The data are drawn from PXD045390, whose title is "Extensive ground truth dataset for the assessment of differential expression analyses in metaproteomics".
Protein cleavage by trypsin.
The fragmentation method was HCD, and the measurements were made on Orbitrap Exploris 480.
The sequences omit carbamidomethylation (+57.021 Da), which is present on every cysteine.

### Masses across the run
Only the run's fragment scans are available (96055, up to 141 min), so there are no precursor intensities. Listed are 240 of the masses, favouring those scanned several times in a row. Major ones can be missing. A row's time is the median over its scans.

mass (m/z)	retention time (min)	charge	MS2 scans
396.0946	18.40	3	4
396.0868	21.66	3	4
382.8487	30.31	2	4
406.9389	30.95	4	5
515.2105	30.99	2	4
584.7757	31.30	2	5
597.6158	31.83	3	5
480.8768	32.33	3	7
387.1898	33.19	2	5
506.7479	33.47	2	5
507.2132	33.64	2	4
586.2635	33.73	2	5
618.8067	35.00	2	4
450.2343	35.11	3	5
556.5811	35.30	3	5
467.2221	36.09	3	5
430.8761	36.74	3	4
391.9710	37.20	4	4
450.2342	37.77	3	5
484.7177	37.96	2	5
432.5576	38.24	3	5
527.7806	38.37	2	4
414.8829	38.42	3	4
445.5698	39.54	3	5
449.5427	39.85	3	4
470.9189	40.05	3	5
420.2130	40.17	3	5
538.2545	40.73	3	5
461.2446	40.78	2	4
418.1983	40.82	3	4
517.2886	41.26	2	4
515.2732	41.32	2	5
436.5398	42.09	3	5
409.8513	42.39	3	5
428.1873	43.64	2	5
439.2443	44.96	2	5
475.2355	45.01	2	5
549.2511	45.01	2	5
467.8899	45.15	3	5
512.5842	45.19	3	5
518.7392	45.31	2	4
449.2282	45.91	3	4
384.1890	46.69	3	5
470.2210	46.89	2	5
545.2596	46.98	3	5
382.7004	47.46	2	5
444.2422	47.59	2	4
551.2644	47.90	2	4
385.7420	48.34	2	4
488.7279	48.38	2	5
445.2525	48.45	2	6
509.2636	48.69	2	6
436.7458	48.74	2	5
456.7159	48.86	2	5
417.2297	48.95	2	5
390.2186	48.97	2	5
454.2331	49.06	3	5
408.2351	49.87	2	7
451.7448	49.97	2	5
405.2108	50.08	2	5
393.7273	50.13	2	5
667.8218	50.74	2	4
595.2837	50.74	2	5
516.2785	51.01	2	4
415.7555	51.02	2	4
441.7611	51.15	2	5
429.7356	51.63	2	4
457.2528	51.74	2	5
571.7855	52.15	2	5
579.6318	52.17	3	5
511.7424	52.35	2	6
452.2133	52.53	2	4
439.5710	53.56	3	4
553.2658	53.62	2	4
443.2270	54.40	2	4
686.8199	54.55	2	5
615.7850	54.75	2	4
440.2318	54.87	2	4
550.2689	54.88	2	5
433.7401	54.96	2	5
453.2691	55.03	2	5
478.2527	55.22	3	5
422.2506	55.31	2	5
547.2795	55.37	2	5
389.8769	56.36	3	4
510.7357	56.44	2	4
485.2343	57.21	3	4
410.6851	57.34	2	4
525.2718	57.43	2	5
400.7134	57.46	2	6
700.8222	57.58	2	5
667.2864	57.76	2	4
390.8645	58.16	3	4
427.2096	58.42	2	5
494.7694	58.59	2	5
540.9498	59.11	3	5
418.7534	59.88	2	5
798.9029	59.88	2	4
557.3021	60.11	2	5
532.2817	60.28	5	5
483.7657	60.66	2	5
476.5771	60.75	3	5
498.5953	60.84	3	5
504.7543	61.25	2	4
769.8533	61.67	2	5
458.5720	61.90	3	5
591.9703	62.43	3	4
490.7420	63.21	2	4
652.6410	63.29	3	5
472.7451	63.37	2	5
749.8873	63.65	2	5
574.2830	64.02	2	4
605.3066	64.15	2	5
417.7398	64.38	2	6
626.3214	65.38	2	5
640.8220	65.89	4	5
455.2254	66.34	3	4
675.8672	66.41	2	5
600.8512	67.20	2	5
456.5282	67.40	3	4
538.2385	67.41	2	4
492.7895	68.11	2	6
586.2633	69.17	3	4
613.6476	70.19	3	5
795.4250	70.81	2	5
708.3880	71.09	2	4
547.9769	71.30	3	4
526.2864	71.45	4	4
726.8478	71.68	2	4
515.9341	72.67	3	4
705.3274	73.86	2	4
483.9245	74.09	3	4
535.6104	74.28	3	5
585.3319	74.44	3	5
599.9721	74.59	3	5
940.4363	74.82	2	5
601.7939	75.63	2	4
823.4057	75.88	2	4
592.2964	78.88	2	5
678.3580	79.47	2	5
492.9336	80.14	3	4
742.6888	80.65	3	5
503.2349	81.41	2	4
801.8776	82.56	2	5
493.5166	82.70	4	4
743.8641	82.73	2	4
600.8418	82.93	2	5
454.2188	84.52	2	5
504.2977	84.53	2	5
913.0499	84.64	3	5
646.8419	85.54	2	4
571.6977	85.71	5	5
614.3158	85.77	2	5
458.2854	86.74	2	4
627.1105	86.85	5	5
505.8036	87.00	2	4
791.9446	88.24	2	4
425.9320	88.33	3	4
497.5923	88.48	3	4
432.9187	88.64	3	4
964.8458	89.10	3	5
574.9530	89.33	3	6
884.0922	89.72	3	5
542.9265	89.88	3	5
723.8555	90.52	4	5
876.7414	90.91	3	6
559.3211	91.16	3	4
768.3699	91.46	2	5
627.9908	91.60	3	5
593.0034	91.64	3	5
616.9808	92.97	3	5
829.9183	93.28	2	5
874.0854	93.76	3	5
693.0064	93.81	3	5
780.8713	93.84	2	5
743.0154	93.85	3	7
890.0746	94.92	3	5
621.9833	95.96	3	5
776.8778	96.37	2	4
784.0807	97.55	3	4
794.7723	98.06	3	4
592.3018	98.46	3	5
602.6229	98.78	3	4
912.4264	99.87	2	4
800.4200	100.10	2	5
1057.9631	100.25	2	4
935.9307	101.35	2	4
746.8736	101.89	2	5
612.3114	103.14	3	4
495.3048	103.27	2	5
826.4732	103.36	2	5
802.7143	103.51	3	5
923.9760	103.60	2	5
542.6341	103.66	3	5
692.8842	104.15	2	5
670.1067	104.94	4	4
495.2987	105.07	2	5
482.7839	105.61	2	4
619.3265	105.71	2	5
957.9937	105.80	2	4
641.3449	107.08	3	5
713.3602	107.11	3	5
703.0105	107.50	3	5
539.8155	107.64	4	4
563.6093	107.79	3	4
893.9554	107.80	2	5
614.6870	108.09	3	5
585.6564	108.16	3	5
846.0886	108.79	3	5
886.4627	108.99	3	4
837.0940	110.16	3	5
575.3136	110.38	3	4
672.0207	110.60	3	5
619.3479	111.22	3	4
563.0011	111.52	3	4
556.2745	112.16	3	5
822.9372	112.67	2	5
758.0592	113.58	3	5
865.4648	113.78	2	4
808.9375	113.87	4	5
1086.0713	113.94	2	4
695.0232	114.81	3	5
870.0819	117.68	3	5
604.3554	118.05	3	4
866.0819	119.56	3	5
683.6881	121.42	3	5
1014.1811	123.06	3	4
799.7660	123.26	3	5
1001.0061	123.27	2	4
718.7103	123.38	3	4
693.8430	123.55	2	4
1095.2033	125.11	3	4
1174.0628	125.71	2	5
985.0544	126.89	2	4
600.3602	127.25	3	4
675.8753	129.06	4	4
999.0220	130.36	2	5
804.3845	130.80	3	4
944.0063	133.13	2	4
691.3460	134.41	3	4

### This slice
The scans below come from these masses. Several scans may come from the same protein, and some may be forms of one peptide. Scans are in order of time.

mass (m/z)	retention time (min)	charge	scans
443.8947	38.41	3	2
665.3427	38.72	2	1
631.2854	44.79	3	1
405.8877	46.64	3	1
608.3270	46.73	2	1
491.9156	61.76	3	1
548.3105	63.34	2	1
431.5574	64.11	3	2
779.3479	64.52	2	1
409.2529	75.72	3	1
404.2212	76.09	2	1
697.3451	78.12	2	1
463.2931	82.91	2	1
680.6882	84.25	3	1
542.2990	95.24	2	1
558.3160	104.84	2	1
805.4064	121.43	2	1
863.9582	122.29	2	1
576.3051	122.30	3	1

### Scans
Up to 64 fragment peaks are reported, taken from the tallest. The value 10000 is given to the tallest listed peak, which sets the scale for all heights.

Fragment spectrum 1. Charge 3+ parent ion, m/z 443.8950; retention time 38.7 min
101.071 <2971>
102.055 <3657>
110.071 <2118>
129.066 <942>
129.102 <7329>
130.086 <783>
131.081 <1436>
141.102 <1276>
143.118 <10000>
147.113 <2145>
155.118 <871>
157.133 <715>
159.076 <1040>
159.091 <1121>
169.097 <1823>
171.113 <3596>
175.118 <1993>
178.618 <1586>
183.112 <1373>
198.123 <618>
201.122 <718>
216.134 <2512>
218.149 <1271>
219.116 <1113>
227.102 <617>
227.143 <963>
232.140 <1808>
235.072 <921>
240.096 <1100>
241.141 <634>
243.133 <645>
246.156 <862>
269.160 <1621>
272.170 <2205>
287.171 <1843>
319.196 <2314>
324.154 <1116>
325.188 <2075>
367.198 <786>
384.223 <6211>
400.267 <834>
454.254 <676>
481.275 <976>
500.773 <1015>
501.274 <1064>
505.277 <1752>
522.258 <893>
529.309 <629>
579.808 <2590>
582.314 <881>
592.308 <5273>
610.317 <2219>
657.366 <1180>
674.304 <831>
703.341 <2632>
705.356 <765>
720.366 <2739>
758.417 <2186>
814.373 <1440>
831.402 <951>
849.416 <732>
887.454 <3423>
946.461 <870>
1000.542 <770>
Proposed sequence: SKAPPEQSWTAK (prob. 90%)
Peak assignments:
- y1-H2O, 129.102
- b4, 384.223
- y5, 592.308
- Imm-E, 102.055
- Imm-Q, 101.071
- y6, 720.366
- y6-NH3, 703.341
- b2, 216.134
- y3, 319.196
- b6, 610.317
- y1, 147.113
- b3, 287.171
- y4, 505.277
- b3-H2O, 269.160
- y2, 218.149
- Imm-W, 159.091
- PPE internal, 324.154
- b5, 481.275
- y7-H2O, 831.402
- y9 2+, 522.258
- y8, 946.461
- b4-NH3, 367.198
- y1-NH3, 130.086
- y7, 849.416
- y2-NH3, 201.122
- b5 2+, 241.141
- b2-H2O, 198.123
Probable co-eluting peptide: AVSAIETQEKPR (3+), giving b2 171.113, y1 175.118, y2 272.170, y3 400.267, y4 529.309, y5 657.366, y6 758.417, y7 887.454, y8 1000.542

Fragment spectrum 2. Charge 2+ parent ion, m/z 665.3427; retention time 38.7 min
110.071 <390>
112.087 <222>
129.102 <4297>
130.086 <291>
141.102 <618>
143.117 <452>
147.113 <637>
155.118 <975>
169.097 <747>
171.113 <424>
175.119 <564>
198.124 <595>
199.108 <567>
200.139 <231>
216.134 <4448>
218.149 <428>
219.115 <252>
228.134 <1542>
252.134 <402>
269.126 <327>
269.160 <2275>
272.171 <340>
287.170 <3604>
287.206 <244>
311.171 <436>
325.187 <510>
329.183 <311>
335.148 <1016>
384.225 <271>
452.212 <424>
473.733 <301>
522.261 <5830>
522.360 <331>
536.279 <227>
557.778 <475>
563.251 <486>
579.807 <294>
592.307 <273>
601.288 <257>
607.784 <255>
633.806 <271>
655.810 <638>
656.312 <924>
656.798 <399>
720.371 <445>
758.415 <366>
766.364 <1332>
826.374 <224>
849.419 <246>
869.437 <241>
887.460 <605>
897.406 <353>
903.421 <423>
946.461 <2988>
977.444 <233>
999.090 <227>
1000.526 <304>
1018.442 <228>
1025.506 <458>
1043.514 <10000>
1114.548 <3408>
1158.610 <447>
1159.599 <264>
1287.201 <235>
The same neutral mass as scan 1, at another charge and at about the same time. The peaks in common include that scan's b3, b4, y1, y2, y5, y6, y8 and y9 2+.
Proposed sequence: SKAPPEQSWTAK (prob. 99%)
Peak assignments:
- y9, 1043.514
- y9 2+, 522.261
- b2, 216.134
- y1-H2O, 129.102
- b3, 287.170
- y10, 1114.548
- y8, 946.461
- b3-H2O, 269.160
- AP internal, 169.097
- y1, 147.113
- AP-CO internal, 141.102
- b2-H2O, 198.124
- b2-NH3, 199.108
- y10 2+, 557.778
- y9-H2O, 1025.506
- y6, 720.371
- y2, 218.149
- PPEQ internal, 452.212
- y8 2+, 473.733
- y1-NH3, 130.086
- y5, 592.307
- b4, 384.225
- y2-H2O, 200.139
Probable co-eluting peptide: AVSAIETQEKPR (2+), giving b2 171.113, y1 175.119, y2 272.171, b4 329.183, y6 758.415, y7 887.460, y10 1158.610

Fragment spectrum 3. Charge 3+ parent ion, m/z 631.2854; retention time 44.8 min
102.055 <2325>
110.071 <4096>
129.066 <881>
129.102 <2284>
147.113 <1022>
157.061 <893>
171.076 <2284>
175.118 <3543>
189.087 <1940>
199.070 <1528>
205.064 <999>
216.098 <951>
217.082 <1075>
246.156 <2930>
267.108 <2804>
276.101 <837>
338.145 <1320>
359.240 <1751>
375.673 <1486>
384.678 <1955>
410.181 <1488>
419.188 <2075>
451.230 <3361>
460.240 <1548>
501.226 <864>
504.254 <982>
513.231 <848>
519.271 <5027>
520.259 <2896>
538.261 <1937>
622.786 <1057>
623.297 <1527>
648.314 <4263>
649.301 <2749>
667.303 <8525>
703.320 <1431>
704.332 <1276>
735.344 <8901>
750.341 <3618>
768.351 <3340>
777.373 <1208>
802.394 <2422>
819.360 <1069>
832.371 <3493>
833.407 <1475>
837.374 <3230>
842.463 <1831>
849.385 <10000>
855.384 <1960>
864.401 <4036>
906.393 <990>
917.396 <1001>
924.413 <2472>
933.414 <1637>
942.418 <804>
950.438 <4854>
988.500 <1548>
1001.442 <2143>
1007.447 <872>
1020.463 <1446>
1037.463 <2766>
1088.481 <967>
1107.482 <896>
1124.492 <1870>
Proposed sequence: HEALSETSSTNSECLAR (prob. 99%)
Peak assignments:
- y7, 849.385
- y6, 735.344
- b6, 667.303
- y4, 519.271
- y8, 950.438
- y5, 648.314
- Imm-H, 110.071
- b7-H2O, 750.341
- y1, 175.118
- b4, 451.230
- b7, 768.351
- b8-H2O, 837.374
- y2, 246.156
- b2, 267.108
- y9, 1037.463
- b9-H2O, 924.413
- Imm-E, 102.055
- TS-H2O internal, 171.076
- b8-H2O 2+, 419.188
- b8, 855.384
- b7 2+, 384.678
- TS internal, 189.087
- b5, 538.261
- y10, 1124.492
- y3, 359.240
- y8-NH3, 933.414
- SE-H2O internal, 199.070
- b7-H2O 2+, 375.673
- b3, 338.145
- SE internal, 217.082
- TN internal, 216.098
- y10-NH3, 1107.482
- b10-H2O 2+, 513.231
- b9, 942.418

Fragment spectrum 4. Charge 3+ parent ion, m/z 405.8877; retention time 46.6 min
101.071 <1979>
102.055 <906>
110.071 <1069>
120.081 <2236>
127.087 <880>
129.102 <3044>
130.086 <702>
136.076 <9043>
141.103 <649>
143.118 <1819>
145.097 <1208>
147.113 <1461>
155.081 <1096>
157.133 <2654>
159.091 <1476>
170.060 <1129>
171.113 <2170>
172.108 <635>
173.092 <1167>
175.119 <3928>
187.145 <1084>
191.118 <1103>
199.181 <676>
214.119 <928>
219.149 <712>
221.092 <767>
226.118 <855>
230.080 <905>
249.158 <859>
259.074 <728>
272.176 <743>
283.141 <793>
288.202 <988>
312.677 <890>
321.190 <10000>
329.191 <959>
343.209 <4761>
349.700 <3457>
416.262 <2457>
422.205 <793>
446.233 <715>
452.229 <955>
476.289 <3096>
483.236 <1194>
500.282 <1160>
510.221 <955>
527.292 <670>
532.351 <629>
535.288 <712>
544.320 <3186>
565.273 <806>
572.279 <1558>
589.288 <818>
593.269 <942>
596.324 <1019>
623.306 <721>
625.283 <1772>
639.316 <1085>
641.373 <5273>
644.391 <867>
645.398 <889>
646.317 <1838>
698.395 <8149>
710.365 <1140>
Proposed sequence: KSFIPANDPAR (prob. 90%)
Peak assignments:
- y3, 343.209
- y1, 175.119
- b4, 476.289
- Imm-F, 120.081
- y5, 572.279
- y3 2+, 172.108

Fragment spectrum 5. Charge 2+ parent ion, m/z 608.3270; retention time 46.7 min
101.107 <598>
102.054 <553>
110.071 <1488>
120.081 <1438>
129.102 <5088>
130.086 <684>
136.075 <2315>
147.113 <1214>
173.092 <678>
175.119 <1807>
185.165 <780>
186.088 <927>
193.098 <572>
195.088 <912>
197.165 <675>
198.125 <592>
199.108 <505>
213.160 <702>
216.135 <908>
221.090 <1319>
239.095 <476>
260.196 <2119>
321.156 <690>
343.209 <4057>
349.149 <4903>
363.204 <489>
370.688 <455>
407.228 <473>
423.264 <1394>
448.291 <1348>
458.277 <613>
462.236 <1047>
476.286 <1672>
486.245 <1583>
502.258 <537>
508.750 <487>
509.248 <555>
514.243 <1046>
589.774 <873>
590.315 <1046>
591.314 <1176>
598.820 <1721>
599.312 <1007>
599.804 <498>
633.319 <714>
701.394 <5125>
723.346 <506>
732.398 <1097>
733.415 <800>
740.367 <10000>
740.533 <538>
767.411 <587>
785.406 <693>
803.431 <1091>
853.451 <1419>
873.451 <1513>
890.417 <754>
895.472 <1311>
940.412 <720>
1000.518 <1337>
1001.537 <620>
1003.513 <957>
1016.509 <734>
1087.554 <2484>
The same neutral mass as scan 4, in a different charge state and at about the same time. Shared peaks include that scan's b4, y1 and y3.
Proposed sequence: KSFIPANDPAR (prob. 99%)
Peak assignments:
- y7, 740.367
- y3, 343.209
- y10, 1087.554
- y1, 175.119
- b4, 476.286
- b8, 873.451
- Imm-F, 120.081
- y8, 853.451
- a4, 448.291
- y9, 1000.518
- b2, 216.135
- b4-H2O, 458.277
- a1, 101.107
- b2-H2O, 198.125
- y7-NH3, 723.346
- b2-NH3, 199.108
- b3, 363.204
- y7 2+, 370.688

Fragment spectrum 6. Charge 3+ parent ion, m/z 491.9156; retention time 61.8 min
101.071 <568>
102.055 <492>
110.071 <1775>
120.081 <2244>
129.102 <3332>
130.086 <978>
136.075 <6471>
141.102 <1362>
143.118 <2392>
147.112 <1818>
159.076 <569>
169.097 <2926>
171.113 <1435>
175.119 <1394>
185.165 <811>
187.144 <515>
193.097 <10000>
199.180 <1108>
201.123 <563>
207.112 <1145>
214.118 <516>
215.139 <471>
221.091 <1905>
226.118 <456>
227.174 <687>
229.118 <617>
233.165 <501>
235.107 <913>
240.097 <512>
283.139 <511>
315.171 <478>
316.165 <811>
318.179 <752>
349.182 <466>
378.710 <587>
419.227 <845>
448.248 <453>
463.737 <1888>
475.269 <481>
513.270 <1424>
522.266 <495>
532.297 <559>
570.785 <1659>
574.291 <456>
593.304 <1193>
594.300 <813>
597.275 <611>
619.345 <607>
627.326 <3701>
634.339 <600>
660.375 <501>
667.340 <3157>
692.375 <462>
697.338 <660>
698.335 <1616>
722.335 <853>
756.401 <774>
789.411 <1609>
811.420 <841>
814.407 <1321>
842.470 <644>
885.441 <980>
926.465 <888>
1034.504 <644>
Proposed sequence: GYLDVHEQLTGNK (prob. 99%)
Peak assignments:
- a2, 193.097
- Imm-Y, 136.075
- y11 2+, 627.326
- y1-H2O, 129.102
- b2, 221.091
- y8 2+, 463.737
- y1, 147.112
- Imm-H, 110.071
- y10 2+, 570.785
- y7, 789.411
- y9 2+, 513.270
- y1-NH3, 130.086
- y8, 926.465
- y4, 419.227
- b3-H2O, 316.165
- y3, 318.179
- LD internal, 229.118
- TG internal, 159.076
- Imm-Q, 101.071
- LD-CO internal, 201.123
- LT-CO internal, 187.144
- Imm-E, 102.055
- LT internal, 215.139

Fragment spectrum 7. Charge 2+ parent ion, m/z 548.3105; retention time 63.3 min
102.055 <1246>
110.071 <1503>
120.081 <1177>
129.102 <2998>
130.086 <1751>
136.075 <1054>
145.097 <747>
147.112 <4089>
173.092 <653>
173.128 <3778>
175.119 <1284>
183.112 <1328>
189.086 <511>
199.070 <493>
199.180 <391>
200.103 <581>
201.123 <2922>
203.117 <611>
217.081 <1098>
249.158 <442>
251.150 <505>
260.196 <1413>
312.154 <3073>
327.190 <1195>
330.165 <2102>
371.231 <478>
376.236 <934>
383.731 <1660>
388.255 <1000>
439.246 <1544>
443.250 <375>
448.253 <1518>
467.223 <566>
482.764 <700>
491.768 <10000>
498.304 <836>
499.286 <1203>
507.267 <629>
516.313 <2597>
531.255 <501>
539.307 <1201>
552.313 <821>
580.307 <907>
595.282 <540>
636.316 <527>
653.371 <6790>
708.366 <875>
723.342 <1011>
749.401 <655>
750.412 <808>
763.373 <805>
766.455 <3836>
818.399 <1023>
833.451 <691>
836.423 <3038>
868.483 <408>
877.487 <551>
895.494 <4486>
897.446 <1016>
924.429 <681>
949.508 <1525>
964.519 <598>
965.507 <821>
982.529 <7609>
Proposed sequence: LSEIHAVAGAK (prob. 99%)
Peak assignments:
- y10 2+, 491.768
- y10, 982.529
- y7, 653.371
- y9, 895.494
- y1, 147.112
- y8, 766.455
- a2, 173.128
- b3-H2O, 312.154
- y1-H2O, 129.102
- b2, 201.123
- y6, 516.313
- b3, 330.165
- y1-NH3, 130.086
- y8 2+, 383.731
- y9-H2O 2+, 439.246
- b10, 949.508
- y9 2+, 448.253
- Imm-H, 110.071
- b2-H2O, 183.112
- Imm-E, 102.055
- y6-NH3, 499.286
- precursor-H2O 2+, 539.307
- y7 2+, 327.190
- SE internal, 217.081
- b5, 580.307
- a5, 552.313
- y10-NH3, 965.507
- b7, 750.412
- y10-H2O 2+, 482.764
- y10-H2O, 964.519
- AGA internal, 200.103
- SEIH internal, 467.223
- y9-H2O, 877.487
- SE-CO internal, 189.086
- IH internal, 251.150
- SE-H2O internal, 199.070
- b4, 443.250

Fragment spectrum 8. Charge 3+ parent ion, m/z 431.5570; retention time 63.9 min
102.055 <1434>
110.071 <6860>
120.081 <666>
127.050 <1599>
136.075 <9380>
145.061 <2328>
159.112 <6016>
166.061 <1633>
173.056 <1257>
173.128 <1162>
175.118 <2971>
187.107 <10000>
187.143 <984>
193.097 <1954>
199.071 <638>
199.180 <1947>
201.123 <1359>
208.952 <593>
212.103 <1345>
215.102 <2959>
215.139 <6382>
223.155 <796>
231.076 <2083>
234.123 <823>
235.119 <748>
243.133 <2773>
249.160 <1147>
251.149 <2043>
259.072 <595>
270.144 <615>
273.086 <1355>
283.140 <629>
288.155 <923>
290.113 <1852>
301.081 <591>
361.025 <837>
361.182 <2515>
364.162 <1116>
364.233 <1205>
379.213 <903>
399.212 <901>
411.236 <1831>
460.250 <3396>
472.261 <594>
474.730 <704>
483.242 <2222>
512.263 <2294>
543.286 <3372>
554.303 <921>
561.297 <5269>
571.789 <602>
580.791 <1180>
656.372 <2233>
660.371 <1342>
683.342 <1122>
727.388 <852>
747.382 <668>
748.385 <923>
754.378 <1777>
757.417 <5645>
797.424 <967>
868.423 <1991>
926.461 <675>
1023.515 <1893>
Proposed sequence: DVLPNAEELHR (prob. 99%)
Peak assignments:
- a2, 187.107
- Imm-H, 110.071
- y1, 175.118
- b2, 215.102
- y8 2+, 483.242
- y7, 868.423
- y6, 754.378
- Imm-E, 102.055
- y5, 683.342
- y4, 554.303
- y8-NH3 2+, 474.730
- PNA internal, 283.140
Probable co-eluting peptide: DGYLIHPEHVTVGER (4+), giving b2 173.056, y3 361.182, y4 460.250, y5 561.297, y7 797.424, y8 926.461, y9 1023.515

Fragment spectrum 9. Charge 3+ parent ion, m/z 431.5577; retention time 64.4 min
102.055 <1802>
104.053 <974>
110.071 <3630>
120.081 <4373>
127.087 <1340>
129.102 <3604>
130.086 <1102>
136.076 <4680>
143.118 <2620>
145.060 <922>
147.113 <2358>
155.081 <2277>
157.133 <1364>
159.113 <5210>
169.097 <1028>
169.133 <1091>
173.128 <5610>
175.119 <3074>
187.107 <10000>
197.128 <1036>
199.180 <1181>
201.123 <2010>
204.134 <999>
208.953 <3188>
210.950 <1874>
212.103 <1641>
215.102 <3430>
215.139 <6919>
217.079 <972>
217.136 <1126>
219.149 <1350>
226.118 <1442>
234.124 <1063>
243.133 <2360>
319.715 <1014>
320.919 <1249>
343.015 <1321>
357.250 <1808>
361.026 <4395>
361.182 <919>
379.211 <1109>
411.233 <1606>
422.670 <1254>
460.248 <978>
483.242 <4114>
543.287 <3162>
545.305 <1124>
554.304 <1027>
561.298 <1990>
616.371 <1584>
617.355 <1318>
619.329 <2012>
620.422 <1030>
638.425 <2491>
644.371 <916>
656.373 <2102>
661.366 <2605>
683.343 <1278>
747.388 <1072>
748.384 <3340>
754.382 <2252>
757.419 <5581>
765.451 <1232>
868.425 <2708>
Same precursor as scan 8. Shared peaks include that scan's b2, y1, y4, y5, y6, y7 and y8 2+.
Proposed sequence: DVLPNAEELHR (prob. 99%)
Peak assignments:
- a2, 187.107
- y8 2+, 483.242
- Imm-H, 110.071
- b2, 215.102
- y1, 175.119
- y7, 868.425
- y6, 754.382
- Imm-E, 102.055
- y5, 683.343
- y4, 554.304

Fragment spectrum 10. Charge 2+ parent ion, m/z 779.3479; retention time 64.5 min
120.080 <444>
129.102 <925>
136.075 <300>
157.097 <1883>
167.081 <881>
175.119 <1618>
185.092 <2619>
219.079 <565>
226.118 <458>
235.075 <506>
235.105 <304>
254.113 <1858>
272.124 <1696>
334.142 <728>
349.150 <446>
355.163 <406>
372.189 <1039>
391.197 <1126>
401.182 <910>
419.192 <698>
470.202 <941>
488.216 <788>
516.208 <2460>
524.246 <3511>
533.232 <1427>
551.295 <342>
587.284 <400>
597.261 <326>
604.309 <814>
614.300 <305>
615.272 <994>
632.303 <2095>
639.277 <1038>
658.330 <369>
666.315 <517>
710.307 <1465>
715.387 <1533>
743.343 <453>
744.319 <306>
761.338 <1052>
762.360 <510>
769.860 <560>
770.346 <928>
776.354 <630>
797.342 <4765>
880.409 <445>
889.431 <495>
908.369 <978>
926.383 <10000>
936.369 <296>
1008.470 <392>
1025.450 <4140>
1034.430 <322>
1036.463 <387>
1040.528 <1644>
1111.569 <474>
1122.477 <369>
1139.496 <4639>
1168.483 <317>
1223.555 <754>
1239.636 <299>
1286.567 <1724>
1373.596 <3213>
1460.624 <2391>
Proposed sequence: PSSFNVESADGYER (prob. 99%)
Peak assignments:
- y8, 926.383
- y7, 797.342
- y10, 1139.496
- y9, 1025.450
- y4, 524.246
- y12, 1373.596
- b2, 185.092
- b5-NH3, 516.208
- y13, 1460.624
- b6, 632.303
- a2, 157.097
- b3-H2O, 254.113
- y11, 1286.567
- b3, 272.124
- y1, 175.119
- y6, 710.307
- b5, 533.232
- a4, 391.197
- b7, 761.338
- y5, 639.277
- b6-NH3, 615.272
- y8-H2O, 908.369
- precursor-H2O 2+, 770.346
- b4-H2O, 401.182
- b2-H2O, 167.081
- a6, 604.309
- b4, 419.192
- SFN internal, 349.150
- Imm-F, 120.080
- y10-NH3, 1122.477
- b7-NH3, 744.319
- Imm-Y, 136.075

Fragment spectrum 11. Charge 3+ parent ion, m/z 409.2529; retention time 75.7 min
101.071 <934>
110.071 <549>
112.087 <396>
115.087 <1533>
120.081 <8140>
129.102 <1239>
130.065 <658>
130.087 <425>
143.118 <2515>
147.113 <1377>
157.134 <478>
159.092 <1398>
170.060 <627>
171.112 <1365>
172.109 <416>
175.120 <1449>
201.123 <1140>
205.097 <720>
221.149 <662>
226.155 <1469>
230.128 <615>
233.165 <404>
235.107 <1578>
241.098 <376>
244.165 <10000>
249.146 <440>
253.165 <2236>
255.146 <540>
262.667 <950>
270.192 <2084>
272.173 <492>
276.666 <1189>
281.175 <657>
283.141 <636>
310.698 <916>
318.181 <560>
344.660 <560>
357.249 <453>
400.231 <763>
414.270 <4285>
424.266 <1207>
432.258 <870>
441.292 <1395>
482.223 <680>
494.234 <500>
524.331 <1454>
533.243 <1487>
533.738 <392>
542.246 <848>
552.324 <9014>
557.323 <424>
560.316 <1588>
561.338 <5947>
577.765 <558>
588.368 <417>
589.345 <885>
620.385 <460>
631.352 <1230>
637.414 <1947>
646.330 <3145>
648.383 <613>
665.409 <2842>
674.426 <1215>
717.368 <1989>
Proposed sequence: IRPGQIFGLPK (prob. 99%)
Peak assignments:
- y2, 244.165
- b5, 552.324
- Imm-F, 120.081
- y5, 561.338
- y4, 414.270
- b6, 665.409
- GL-CO internal, 143.118
- b2-NH3, 253.165
- b2, 270.192
- a6, 637.414
- y2-H2O, 226.155
- a5, 524.331
- b3-H2O 2+, 175.120
- y1, 147.113
- GL internal, 171.112
- y1-H2O, 129.102
- y6, 674.426
- b4, 424.266
- b5 2+, 276.666
- Imm-Q, 101.071
- FG internal, 205.097
- y5 2+, 281.175
- PGQ internal, 283.141
- b6-NH3, 648.383
- IFG internal, 318.181
- y3, 357.249
- y1-NH3, 130.087
- Imm-R-NH3, 112.087

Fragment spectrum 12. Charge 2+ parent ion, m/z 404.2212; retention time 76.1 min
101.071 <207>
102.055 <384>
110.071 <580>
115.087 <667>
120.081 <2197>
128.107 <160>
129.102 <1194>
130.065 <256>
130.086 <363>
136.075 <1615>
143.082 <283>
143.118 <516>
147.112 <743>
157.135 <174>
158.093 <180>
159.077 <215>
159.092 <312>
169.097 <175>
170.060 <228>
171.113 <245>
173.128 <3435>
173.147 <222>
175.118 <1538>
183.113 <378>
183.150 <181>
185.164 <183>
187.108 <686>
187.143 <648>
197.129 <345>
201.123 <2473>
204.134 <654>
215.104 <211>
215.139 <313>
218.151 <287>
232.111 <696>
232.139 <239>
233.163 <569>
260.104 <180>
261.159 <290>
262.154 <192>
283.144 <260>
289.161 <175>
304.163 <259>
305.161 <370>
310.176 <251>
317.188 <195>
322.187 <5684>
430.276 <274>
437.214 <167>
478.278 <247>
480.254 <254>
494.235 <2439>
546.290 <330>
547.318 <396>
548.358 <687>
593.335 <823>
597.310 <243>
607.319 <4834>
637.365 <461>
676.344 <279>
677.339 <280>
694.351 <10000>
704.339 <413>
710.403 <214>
Proposed sequence: ISLGDFR (prob. 95%)
Peak assignments:
- y6, 694.351
- y2, 322.187
- y5, 607.319
- a2, 173.128
- b2, 201.123
- y4, 494.235
- Imm-F, 120.081
- y1, 175.118
- LG-CO internal, 143.118
- b2-H2O, 183.113
- y2-NH3, 305.161
- y6-H2O, 676.344
- y5 2+, 304.163
- LG internal, 171.113
- y1-NH3, 158.093
- y3, 437.214

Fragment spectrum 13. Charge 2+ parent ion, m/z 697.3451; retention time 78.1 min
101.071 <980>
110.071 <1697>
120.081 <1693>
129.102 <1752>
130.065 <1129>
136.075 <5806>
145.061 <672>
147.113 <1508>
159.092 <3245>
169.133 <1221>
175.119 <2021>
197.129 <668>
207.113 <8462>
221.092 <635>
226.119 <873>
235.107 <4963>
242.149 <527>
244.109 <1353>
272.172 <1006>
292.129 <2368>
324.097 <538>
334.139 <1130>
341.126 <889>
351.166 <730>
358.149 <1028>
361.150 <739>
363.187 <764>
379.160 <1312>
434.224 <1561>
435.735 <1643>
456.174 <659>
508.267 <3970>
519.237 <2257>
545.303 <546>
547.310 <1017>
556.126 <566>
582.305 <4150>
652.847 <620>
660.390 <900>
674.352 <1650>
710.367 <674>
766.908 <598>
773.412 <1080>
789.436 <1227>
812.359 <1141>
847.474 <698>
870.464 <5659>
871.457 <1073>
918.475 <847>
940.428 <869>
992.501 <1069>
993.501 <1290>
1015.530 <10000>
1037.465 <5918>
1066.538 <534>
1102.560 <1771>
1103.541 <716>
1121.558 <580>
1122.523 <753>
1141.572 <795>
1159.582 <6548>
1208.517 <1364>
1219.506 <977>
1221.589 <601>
Proposed sequence: AYGSPEELLASEK (prob. 99%)
Peak assignments:
- y9, 1015.530
- a2, 207.113
- y11, 1159.582
- Imm-Y, 136.075
- b2, 235.107
- y9 2+, 508.267
- b3, 292.129
- y10, 1102.560
- y1-H2O, 129.102
- y4, 434.224
- y1, 147.113
- b4, 379.160
- y7, 789.436
- y5, 547.310
- y6, 660.390
- y8, 918.475
- y11-H2O, 1141.572
- y3, 363.187
- b4-H2O, 361.150
- a4, 351.166
- GS internal, 145.061
- YG internal, 221.092

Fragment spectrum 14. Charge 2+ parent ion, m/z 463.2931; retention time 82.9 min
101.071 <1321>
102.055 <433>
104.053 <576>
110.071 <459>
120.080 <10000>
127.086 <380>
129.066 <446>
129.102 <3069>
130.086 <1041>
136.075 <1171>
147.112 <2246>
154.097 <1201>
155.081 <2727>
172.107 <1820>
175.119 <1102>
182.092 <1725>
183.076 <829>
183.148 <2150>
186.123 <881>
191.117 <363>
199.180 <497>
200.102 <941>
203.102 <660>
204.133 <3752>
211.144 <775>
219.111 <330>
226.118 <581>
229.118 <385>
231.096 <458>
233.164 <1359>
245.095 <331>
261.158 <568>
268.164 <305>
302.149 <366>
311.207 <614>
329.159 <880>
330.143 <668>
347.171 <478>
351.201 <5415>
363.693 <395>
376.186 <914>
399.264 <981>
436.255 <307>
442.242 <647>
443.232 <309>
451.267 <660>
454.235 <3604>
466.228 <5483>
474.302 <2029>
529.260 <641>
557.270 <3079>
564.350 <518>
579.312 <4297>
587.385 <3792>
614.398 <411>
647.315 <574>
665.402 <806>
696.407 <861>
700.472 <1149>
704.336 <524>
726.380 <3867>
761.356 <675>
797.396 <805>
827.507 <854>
Proposed sequence: AGPILSVLR (prob. 90%)
Peak assignments:
- y5, 587.385
- y4, 474.302
- a2, 101.071
- y6, 700.472
- y1, 175.119
- y7 2+, 399.264
- b3, 226.118
- b2, 129.066
Probable co-eluting peptide: QAFLDFGK (2+), giving y1 147.112, b2 200.102, y2 204.133, b3 347.171, y3 351.201, y4 466.228, y5 579.312, y6 726.380

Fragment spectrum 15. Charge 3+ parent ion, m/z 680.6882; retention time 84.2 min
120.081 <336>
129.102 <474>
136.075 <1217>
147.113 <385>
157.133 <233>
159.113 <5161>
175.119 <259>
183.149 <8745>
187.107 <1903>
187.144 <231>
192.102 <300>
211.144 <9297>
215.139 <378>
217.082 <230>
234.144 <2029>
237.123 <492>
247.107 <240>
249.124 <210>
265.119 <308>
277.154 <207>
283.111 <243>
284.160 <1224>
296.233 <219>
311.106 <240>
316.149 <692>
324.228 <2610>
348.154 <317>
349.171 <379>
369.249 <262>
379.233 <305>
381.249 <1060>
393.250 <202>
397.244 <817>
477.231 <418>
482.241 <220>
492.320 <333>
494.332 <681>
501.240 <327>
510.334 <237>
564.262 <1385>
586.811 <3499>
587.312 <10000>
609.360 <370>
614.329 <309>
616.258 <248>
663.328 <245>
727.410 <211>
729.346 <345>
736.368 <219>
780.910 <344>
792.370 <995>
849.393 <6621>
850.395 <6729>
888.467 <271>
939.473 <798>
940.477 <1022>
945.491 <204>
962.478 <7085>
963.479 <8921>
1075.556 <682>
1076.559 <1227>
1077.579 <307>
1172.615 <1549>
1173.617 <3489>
Proposed sequence: YTTIYIANEDKIINPDR at M+1 (prob. 75%)
Peak assignments:
- Imm-Y, 136.075
- b8, 940.477
- a2, 237.123
- y13 2+, 780.910
- y4, 501.240
- b3-H2O, 348.154
- y5, 614.329
- b2, 265.119
- y1, 175.119
- b2-H2O, 247.107
- y6, 727.410

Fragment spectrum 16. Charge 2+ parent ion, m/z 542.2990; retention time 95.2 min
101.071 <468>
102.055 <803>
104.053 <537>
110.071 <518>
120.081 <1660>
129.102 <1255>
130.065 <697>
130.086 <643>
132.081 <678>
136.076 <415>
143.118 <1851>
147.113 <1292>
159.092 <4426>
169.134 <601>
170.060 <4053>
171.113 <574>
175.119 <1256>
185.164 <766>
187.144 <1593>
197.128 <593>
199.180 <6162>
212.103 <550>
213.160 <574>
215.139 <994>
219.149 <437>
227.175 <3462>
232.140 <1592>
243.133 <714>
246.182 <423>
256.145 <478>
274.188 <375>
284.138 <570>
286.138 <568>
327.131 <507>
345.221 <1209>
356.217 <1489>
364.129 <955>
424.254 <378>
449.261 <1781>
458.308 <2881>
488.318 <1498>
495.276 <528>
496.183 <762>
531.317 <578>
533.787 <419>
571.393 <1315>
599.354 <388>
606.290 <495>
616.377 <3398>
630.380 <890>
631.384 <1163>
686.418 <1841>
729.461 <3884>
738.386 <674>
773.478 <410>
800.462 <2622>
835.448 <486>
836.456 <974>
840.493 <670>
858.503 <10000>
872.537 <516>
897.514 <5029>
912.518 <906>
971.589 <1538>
Proposed sequence: WPNDILIGR (prob. 99%)
Peak assignments:
- y8, 897.514
- Imm-W, 159.092
- y4, 458.308
- y7, 800.462
- y6, 686.418
- y8 2+, 449.261
- y2, 232.140
- y5, 571.393
- y1, 175.119
- y3, 345.221
- b4-NH3, 496.183
- b2, 284.138
- PND internal, 327.131
- a2, 256.145
- precursor-NH3 2+, 533.787
Probable co-eluting peptide: LLEIQTLVR (2+), giving b2 227.175, y2 274.188, b3 356.217, y4 488.318, y5 616.377, y6 729.461, y7 858.503, y8 971.589

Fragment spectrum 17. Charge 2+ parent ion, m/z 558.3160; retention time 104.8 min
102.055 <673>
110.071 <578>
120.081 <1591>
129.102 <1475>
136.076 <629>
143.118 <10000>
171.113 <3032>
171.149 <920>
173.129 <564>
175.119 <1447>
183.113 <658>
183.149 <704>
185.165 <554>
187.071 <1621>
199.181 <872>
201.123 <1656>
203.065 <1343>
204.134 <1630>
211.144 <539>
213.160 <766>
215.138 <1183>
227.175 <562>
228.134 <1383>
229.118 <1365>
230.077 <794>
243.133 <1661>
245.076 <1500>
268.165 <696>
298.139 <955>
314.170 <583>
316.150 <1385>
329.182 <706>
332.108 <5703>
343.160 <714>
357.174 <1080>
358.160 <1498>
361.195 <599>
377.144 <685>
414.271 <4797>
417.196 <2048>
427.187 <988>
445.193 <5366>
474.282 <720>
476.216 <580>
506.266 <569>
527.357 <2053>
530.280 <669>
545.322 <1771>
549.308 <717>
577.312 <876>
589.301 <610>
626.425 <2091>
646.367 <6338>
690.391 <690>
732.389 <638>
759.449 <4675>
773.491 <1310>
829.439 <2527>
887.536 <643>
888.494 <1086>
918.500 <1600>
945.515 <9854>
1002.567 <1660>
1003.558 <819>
Proposed sequence: GIGEITALWR (prob. 99%)
Peak assignments:
- a2, 143.118
- y8, 945.515
- y5, 646.367
- y6, 759.449
- b2, 171.113
- y4, 545.322
- y1, 175.119
- b3, 228.134
- y7, 888.494
- b4, 357.174
- y3, 474.282
- precursor-H2O 2+, 549.308
- a4, 329.182
- Imm-E, 102.055
- y2, 361.195
Probable co-eluting peptide: LDNFVLPIGK (2+), giving y2 204.134, b2 229.118, b3 343.160, y4 414.271, y5 527.357, b5 589.301, y6 626.425, y7 773.491, y8 887.536, y9 1002.567

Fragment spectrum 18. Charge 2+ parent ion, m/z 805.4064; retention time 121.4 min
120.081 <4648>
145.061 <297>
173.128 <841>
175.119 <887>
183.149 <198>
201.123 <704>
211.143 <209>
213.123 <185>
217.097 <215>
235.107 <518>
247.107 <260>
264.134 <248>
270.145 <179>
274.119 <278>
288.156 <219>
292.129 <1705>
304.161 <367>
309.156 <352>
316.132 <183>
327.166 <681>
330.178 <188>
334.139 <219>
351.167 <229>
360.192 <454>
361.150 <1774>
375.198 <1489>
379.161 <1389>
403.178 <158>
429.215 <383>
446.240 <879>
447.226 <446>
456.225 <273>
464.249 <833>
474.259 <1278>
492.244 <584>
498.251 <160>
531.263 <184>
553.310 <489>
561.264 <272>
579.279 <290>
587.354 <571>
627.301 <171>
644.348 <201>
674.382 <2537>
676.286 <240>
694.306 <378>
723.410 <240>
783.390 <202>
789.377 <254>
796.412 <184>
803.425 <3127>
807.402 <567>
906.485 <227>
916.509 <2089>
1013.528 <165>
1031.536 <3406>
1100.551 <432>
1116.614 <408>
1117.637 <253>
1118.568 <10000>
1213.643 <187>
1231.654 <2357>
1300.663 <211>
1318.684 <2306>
Proposed sequence: SGFSLSDLESIVAER (prob. 99%)
Peak assignments:
- y10, 1118.568
- Imm-F, 120.081
- y9, 1031.536
- y7, 803.425
- y6, 674.382
- y11, 1231.654
- y12, 1318.684
- y8, 916.509
- b4-H2O, 361.150
- b3, 292.129
- y3, 375.198
- b4, 379.161
- y1, 175.119
- a5, 464.249
- b5, 492.244
- y5, 587.354
- FS internal, 235.107
- y10-H2O, 1100.551
- b7, 694.306
- y2, 304.161
- b2, 145.061
- b6, 579.279
- b3-H2O, 274.119
- b6-H2O, 561.264
- b8-H2O, 789.377
- a3, 264.134
- a4, 351.167
- SLS internal, 288.156
- FS-H2O internal, 217.097
- y12-H2O, 1300.663
- y11-H2O, 1213.643
- SLS-H2O internal, 270.145
- y9-H2O, 1013.528
Probable co-eluting peptide: TVPTAIEEAALAEPLVYINGGQR (3+), giving b2 201.123, y5 531.263, y6 644.348, y8 906.485, y10 1116.614

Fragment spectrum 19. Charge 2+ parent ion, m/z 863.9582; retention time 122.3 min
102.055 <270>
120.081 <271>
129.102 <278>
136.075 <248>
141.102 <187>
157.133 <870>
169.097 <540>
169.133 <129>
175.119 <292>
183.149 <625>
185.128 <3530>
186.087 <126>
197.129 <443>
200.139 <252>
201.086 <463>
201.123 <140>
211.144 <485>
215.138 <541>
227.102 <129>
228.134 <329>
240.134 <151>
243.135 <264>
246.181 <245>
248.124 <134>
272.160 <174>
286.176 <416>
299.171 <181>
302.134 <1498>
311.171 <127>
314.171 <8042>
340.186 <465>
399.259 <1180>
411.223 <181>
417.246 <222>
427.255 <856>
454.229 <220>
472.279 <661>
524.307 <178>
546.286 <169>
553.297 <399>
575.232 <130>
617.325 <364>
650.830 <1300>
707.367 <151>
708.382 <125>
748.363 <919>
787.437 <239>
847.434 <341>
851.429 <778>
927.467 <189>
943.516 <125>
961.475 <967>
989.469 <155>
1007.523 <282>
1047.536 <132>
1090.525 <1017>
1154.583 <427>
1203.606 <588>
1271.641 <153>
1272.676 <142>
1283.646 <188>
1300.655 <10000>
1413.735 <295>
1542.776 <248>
Proposed sequence: IAEIPLENVMAELER (prob. 99%)
Peak assignments:
- y11, 1300.655
- b3, 314.171
- b2, 185.128
- y11 2+, 650.830
- a4, 399.259
- y9, 1090.525
- y8, 961.475
- y6, 748.363
- a2, 157.133
- b4, 427.255
- IP-CO internal, 183.149
- y10, 1203.606
- EI-CO internal, 215.138
- IP internal, 211.144
- EIP internal, 340.186
- AE internal, 201.086
- a3, 286.176
- PLENV internal, 553.297
- y5, 617.325
- y7, 847.434
- y12, 1413.735
- y1, 175.119
- Imm-E, 102.055
- EI internal, 243.135
- y13, 1542.776
- y3, 417.246
- PLEN internal, 454.229
- AEIP internal, 411.223
- b5, 524.307
- y4, 546.286
- y12 2+, 707.367
Probable co-eluting peptide: DSSGDLFGVPM[Oxidation]EAFLK (2+), giving b6 575.232, y7 851.429, y9 1007.523, y10 1154.583

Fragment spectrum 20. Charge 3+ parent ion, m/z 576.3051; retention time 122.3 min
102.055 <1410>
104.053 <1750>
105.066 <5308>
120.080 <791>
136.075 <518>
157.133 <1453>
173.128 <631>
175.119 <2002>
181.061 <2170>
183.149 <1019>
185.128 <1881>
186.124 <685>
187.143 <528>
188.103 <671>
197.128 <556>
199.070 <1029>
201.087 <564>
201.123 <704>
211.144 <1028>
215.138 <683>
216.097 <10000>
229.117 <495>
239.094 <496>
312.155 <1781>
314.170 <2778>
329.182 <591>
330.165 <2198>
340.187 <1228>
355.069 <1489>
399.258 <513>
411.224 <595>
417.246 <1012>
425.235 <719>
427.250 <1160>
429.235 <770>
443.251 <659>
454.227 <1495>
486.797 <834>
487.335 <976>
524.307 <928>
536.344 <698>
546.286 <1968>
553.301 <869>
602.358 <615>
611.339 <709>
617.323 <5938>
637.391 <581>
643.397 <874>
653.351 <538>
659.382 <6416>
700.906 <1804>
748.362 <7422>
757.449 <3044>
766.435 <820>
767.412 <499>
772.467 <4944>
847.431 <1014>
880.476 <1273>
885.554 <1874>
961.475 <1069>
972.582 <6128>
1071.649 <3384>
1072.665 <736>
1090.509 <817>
Same neutral mass as scan 19, in a different charge state and at about the same time. Shared peaks include scan 19's y1, y3, y4, y5, y6, y7, y8 and y9.
Proposed sequence: IAEIPLENVMAELER (prob. 99%)
Peak assignments:
- y6, 748.362
- y5, 617.323
- b3, 314.170
- y1, 175.119
- y4, 546.286
- b2, 185.128
- Imm-M, 104.053
- PLEN internal, 454.227
- a2, 157.133
- Imm-E, 102.055
- b8, 880.476
- EIP internal, 340.187
- b4, 427.250
- y8, 961.475
- y7, 847.431
- y3, 417.246
- b5, 524.307
- b7, 766.435
- y9, 1090.509
- AEIP internal, 411.224
- b6, 637.391
- a4, 399.258
Probable co-eluting peptide: SQIDTIVSILGDALKR (3+), giving b2 216.097, b3 329.182, y4 487.335, y5 602.358, y6 659.382, y7 772.467, y8 885.554, y9 972.582, y10 1071.649

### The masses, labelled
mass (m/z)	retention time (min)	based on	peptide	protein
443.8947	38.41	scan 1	SKAPPEQSWTAK	hisE
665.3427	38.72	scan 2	SKAPPEQSWTAK	hisE
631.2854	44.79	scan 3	HEALSETSSTNSECLAR	birA
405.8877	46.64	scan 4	KSFIPANDPAR	GFO/IDH/MocA family oxidoreductase protein (Q1M5Q1)
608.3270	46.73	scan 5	KSFIPANDPAR	GFO/IDH/MocA family oxidoreductase protein (Q1M5Q1)
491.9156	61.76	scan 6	GYLDVHEQLTGNK	GFO/IDH/MocA family oxidoreductase protein (Q1M5Q1)
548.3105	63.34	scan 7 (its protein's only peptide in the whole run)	LSEIHAVAGAK	GMC family oxidoreductase (A0A6P0DVD3) (rests on one peptide)
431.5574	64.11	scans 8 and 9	DVLPNAEELHR	LysM domain-containing protein (Q1MJ30)
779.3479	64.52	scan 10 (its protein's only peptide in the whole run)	PSSFNVESADGYER	Methyltransferase (Q1MF45) (rests on one peptide)
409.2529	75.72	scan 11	IRPGQIFGLPK	LysM domain-containing protein (Q1MJ30)
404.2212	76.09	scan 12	ISLGDFR	birA
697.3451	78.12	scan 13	AYGSPEELLASEK	GFO/IDH/MocA family oxidoreductase protein (Q1M5Q1)
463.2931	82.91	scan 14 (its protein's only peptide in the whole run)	AGPILSVLR	Transcriptional regulator protein (Q1M358) (rests on one peptide)
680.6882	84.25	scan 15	YTTIYIANEDKIINPDR at M+1 (uncertain)	LysM domain-containing protein (Q1MJ30), if the peptide is right
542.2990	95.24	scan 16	WPNDILIGR	birA
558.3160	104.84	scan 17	GIGEITALWR	birA
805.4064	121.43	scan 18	SGFSLSDLESIVAER	hisE
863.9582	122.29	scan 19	IAEIPLENVMAELER	hisE
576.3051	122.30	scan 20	IAEIPLENVMAELER	hisE

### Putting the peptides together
- Scans 1, 2, 18, 19 and 20: 3 peptides of Phosphoribosyl-ATP pyrophosphatase (hisE, Q1MNF9, Rhizobium johnstonii). These scans cover residues 2-28 and 77-91 of its 107 residues.
- Scans 3, 12, 16 and 17: 4 peptides of biotin--[biotin carboxyl-carrier protein] ligase (birA, Q1MIK0, Rhizobium johnstonii). These scans cover residues 9-32, 111-119 and 193-202 of its 254 residues.
- Scans 4, 5, 6 and 13: 3 peptides of GFO/IDH/MocA family oxidoreductase protein (pRL110485, Q1M5Q1, Rhizobium johnstonii). These scans cover residues 52-64, 207-217 and 293-305 of its 385 residues.
- Scans 8, 9 and 11: 2 peptides of LysM domain-containing protein (RL1535, Q1MJ30, Rhizobium johnstonii). These scans cover residues 647-668 of its 676 residues. Scan 15 may belong here too.